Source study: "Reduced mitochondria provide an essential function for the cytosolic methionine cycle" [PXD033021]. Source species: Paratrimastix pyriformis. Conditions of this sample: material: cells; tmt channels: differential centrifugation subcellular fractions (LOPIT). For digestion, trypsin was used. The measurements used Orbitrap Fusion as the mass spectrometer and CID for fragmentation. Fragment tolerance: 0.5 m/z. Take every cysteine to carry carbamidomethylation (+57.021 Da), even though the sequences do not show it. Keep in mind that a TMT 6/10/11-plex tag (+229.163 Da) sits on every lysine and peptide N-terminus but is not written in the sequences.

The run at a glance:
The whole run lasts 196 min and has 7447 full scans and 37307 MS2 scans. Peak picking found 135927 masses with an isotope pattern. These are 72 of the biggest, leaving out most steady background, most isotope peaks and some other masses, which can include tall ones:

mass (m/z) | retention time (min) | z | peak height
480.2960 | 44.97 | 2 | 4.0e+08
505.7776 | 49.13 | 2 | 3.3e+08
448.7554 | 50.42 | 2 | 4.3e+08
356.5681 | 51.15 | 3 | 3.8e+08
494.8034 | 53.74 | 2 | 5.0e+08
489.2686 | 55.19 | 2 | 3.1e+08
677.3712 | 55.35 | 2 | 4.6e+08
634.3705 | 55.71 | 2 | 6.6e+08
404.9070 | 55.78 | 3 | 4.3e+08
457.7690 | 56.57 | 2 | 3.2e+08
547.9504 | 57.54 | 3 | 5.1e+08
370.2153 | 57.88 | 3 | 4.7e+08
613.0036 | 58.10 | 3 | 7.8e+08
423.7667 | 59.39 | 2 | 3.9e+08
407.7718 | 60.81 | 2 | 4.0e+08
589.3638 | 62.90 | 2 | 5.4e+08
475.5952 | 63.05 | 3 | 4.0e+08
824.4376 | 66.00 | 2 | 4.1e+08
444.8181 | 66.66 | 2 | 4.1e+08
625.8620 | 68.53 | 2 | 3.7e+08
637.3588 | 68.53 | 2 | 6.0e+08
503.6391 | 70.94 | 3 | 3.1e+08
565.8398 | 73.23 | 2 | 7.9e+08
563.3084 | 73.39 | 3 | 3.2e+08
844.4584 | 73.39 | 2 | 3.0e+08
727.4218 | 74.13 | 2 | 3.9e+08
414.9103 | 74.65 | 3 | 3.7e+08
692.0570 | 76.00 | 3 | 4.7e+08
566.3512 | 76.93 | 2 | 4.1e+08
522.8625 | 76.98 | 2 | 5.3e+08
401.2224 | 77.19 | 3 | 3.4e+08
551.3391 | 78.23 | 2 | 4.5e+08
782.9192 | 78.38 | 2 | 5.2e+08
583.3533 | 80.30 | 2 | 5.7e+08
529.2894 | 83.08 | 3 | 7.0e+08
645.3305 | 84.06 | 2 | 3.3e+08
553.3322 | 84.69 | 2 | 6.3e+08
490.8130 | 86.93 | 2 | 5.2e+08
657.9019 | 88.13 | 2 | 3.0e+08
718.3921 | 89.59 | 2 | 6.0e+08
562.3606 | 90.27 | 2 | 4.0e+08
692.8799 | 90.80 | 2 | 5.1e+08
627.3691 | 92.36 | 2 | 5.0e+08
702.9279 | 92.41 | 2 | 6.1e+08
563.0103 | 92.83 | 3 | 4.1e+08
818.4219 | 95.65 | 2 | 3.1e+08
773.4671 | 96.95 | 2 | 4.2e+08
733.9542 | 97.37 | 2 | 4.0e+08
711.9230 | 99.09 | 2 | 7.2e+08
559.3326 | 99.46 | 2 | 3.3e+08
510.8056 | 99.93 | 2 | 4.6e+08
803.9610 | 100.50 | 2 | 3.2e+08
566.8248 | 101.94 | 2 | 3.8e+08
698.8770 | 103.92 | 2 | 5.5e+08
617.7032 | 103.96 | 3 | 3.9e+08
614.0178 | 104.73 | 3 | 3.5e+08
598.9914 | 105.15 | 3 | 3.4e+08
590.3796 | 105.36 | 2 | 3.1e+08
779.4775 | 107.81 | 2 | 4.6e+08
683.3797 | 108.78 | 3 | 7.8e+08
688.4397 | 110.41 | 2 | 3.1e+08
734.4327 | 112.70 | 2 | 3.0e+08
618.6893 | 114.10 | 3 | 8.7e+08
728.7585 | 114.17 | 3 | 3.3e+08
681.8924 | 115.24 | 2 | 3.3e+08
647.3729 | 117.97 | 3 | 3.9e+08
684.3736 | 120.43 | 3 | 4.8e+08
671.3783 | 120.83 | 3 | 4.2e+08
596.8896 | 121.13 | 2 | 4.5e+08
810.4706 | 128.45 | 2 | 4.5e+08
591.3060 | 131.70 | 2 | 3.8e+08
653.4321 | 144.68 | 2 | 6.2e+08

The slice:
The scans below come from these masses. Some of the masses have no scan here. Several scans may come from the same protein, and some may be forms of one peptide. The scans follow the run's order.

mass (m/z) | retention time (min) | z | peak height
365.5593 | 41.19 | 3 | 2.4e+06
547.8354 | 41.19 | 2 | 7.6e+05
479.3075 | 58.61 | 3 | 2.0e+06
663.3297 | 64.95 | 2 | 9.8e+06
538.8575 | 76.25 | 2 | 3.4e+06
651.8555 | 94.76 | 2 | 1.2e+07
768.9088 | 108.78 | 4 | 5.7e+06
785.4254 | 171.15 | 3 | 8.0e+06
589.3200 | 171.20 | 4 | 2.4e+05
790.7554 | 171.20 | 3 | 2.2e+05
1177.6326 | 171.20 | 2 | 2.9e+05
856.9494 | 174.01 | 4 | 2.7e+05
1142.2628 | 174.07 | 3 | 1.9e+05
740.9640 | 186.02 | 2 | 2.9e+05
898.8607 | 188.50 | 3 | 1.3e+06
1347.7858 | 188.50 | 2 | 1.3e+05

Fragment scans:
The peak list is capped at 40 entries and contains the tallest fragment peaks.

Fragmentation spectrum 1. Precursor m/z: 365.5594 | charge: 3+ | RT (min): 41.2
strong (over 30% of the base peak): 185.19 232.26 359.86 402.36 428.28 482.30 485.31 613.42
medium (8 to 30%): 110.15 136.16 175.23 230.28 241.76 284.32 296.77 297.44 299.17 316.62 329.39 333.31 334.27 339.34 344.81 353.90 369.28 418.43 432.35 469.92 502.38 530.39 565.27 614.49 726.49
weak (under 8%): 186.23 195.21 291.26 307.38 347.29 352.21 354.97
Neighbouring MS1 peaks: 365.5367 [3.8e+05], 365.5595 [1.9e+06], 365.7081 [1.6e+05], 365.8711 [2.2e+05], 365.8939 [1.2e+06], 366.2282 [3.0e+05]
Labelled peaks: 175.23 y1, 232.26 y2, 369.28 y3, 185.19 y3++, 482.30 y4, 241.76 y4++, 329.39 b1, 428.28 b2, 485.31 b3, 613.42 b4, 307.38 b4++, 726.49 b5, 432.35 b6++, 352.21 y3-NH3, 359.86 p-H2O+++, 110.15 immonium H, 614.49 b4 iso1
Candidates, best first: {"VVGQLHGR": 0.99}

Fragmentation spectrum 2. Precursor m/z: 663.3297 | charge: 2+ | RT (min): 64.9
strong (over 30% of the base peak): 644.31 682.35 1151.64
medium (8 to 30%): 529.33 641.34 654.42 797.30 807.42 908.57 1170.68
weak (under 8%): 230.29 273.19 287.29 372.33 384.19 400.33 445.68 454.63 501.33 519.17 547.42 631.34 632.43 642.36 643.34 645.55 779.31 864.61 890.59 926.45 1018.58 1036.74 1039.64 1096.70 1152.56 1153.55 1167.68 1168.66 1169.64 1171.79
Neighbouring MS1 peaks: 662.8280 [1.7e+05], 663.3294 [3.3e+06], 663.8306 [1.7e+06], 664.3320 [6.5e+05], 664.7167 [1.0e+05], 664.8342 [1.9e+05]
Labelled peaks: 519.17 y4, 682.35 y5, 797.30 y6, 926.45 y7, 1039.64 y8, 287.29 b1, 400.33 b2, 529.33 b3, 644.31 b4, 807.42 b5, 908.57 b6, 1151.64 b8, 273.19 y2-NH3, 779.31 y6-H2O, 890.59 b6-H2O, 1018.58 b7-H2O, 372.33 a2, 654.42 p-H2O++, 1152.56 b8 iso1
Candidates, best first: {"GLEDYTQDR": 0.99}

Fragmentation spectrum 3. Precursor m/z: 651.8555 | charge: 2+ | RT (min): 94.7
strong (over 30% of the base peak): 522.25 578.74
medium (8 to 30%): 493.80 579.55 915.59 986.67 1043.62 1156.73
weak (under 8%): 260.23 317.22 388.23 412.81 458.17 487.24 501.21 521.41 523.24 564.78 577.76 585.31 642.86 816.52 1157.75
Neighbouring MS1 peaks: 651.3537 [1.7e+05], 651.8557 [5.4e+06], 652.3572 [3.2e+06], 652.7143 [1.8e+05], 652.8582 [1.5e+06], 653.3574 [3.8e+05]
Labelled peaks: 260.23 y2, 317.22 y3, 388.23 y4, 487.24 y5, 585.31 b4, 816.52 b6, 915.59 b7, 986.67 b8, 1043.62 b9, 1156.73 b10, 642.86 p-H2O++, 1157.75 b10 iso1
Candidates, best first: {"VANAACVAGIQ": 0.99}

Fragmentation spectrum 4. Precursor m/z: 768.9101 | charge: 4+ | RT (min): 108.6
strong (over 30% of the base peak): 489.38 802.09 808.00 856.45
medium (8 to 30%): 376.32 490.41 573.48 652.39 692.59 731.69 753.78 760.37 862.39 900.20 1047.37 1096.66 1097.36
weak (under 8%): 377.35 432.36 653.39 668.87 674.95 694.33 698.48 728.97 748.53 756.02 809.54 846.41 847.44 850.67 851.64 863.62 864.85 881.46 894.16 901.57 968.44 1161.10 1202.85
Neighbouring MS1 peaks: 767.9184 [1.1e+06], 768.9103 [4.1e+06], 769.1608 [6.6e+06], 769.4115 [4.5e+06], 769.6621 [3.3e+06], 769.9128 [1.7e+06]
Labelled peaks: 376.32 y1, 489.38 y2, 652.39 y3, 881.46 y5, 573.48 b6++, 728.97 b9++, 1047.37 b15++, 1096.66 b16++, 760.37 a5, 490.41 y2 iso1, 653.39 y3 iso1
Candidates, best first: {"GFQPEKPDVDESM[+15.9949]SAVQTYLK": 0.99}

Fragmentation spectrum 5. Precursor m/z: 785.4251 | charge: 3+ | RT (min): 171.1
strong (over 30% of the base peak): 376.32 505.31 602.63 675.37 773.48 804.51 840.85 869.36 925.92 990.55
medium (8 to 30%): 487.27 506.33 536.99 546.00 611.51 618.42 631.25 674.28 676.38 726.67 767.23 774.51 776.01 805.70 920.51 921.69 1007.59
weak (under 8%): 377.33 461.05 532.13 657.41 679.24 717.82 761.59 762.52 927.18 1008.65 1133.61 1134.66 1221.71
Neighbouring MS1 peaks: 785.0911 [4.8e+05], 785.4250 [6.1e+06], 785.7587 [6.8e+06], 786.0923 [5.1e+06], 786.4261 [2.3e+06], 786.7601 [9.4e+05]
Labelled peaks: 376.32 y1, 505.31 y2, 618.42 y3, 675.37 y4, 804.51 y5, 1133.61 y8, 773.48 b5, 920.51 b6, 1007.59 b7, 1221.71 b9, 611.51 b9++, 726.67 b11++, 776.01 b12++, 869.36 b14++, 925.92 b15++, 487.27 y2-H2O, 546.00 b8-H2O++, 602.63 b9-H2O++, 674.28 y10++ or b4, 840.85 y13++ or b13++, 377.33 y1 iso1, 506.33 y2 iso1, 676.38 y4 iso1, 774.51 b5 iso1, 805.70 y5 iso1, 921.69 b6 iso1, 1008.65 b7 iso1
Candidates, best first: {"MVDVVFSTLDDVEGLEK": 0.99}

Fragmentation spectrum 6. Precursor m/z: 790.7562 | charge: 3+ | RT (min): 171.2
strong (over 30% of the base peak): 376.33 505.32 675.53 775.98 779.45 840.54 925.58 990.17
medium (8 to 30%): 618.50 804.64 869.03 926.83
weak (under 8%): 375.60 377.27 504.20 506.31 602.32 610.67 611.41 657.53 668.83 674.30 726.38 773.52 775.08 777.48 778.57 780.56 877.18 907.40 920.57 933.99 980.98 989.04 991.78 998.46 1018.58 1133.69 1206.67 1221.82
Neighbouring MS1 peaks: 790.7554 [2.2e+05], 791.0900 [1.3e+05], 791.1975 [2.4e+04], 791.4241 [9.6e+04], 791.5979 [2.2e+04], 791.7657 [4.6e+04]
Relative to scan 5, the neutral mass is about 15.99 Da heavier. Recurring here: scan 5's y1, y2, y3, y4, y5 and y8. Moved by the same mass, divided by the ion's charge: scan 5's b14++ to 877.18.
Labelled peaks: 376.33 y1, 505.32 y2, 618.50 y3, 675.53 y4, 804.64 y5, 1133.69 y8, 877.18 b14++, 610.67 b9-H2O++, 775.08 b12-H2O++, 506.31 y2 iso1
Candidates, best first: {"M[+15.9949]VDVVFSTLDDVEGLEK": 0.99}

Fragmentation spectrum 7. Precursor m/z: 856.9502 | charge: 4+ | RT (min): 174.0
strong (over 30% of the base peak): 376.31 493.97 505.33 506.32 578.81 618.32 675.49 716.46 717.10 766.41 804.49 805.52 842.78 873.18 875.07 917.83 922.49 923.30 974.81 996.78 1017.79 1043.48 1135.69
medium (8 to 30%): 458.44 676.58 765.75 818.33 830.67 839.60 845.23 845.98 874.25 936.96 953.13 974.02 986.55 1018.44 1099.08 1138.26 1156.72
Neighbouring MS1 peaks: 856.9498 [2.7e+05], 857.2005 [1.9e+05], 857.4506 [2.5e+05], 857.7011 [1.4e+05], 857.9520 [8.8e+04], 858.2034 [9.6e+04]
Compared with scan 6, the neutral mass is about 1054.52 Da heavier. Recurring here: scan 6's y1, y2, y3, y4 and y5.
Labelled peaks: 376.31 y1, 505.33 y2, 618.32 y3, 675.49 y4, 804.49 y5, 1018.44 y7, 458.44 b7++, 986.55 b8, 1043.48 b9, 1156.72 b10, 873.18 b15++, 922.49 b16++, 506.32 y2 iso1, 676.58 y4 iso1
Candidates, best first: {"VANAACVAGIQM[+15.9949]VDVVFSTLDDVEGLEK": 0.90}

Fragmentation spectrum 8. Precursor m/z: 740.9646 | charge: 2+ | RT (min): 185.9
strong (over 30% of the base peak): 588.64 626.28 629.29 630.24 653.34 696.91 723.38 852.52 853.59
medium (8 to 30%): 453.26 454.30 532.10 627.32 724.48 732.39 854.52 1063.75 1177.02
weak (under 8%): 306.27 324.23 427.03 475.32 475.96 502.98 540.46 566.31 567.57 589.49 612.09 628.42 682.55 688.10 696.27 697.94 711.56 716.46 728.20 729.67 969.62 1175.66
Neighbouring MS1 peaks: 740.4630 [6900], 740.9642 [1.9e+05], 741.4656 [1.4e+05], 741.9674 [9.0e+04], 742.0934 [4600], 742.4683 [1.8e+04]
Labelled peaks: 306.27 y3, 532.10 y5, 629.29 y6, 626.28 b4, 852.52 b6, 1175.66 b9, 711.56 a5
Candidates, best first: {"SPVLLLPLIESA": 0.60, "something else": 0.40}

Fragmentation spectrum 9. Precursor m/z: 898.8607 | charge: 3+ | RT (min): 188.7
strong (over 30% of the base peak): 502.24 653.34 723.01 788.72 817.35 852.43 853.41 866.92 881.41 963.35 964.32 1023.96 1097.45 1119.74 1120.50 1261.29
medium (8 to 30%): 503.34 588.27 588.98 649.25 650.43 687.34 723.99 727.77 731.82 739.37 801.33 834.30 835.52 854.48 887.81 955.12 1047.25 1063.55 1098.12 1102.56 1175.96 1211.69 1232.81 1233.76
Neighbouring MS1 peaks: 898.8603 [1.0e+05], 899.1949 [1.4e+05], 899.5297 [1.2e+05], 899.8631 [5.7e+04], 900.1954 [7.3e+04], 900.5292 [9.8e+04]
Labelled peaks: 502.24 y4, 649.25 y5, 834.30 y7, 963.35 y8, 739.37 b5, 852.43 b6, 588.27 b9++, 731.82 b12++, 788.72 b13++, 866.92 b15++, 1023.96 b18++, 1097.45 b19++, 723.01 b12-H2O++, 503.34 y4 iso1, 650.43 y5 iso1, 853.41 b6 iso1
Candidates, best first: {"SPVLLLPLIESALGVENAFDIVR": 0.90}

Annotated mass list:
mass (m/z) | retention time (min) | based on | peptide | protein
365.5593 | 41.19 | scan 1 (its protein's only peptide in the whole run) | VVGQLHGR | Translation elongation factor 1-alpha (A0ABQ8UT54) (rests on one peptide)
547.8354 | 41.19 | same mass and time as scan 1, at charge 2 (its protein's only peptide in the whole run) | VVGQLHGR | Translation elongation factor 1-alpha (A0ABQ8UT54) (rests on one peptide)
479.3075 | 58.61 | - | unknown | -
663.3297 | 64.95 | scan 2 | GLEDYTQDR | Citrate lyase alpha chain (A0ABQ8U7X2)
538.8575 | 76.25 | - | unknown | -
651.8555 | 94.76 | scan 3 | VANAACVAGIQ | Citrate lyase alpha chain (A0ABQ8U7X2)
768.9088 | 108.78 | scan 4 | GFQPEKPDVDESM[+15.9949]SAVQTYLK | Citrate lyase alpha chain (A0ABQ8U7X2)
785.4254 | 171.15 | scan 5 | MVDVVFSTLDDVEGLEK | Citrate lyase alpha chain (A0ABQ8U7X2)
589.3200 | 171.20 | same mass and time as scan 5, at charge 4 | MVDVVFSTLDDVEGLEK | Citrate lyase alpha chain (A0ABQ8U7X2)
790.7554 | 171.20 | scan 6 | M[+15.9949]VDVVFSTLDDVEGLEK | Citrate lyase alpha chain (A0ABQ8U7X2)
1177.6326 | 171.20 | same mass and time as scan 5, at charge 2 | MVDVVFSTLDDVEGLEK | Citrate lyase alpha chain (A0ABQ8U7X2)
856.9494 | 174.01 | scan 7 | VANAACVAGIQM[+15.9949]VDVVFSTLDDVEGLEK | Citrate lyase alpha chain (A0ABQ8U7X2)
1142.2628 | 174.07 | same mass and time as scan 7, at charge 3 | VANAACVAGIQM[+15.9949]VDVVFSTLDDVEGLEK | Citrate lyase alpha chain (A0ABQ8U7X2)
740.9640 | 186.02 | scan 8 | SPVLLLPLIESA (uncertain) | Citrate lyase alpha chain (A0ABQ8U7X2), if the peptide is right
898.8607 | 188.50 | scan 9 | SPVLLLPLIESALGVENAFDIVR | Citrate lyase alpha chain (A0ABQ8U7X2)
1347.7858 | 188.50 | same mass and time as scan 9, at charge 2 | SPVLLLPLIESALGVENAFDIVR | Citrate lyase alpha chain (A0ABQ8U7X2)

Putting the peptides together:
- Scans 2, 3, 4, 5, 6, 7 and 9: 6 peptides of Citrate lyase alpha chain (PAPYR_9652, A0ABQ8U7X2). These scans cover residues 815-837, 848-856, 874-901 and 928-948 of its 1005 residues. Scan 8 may belong here too.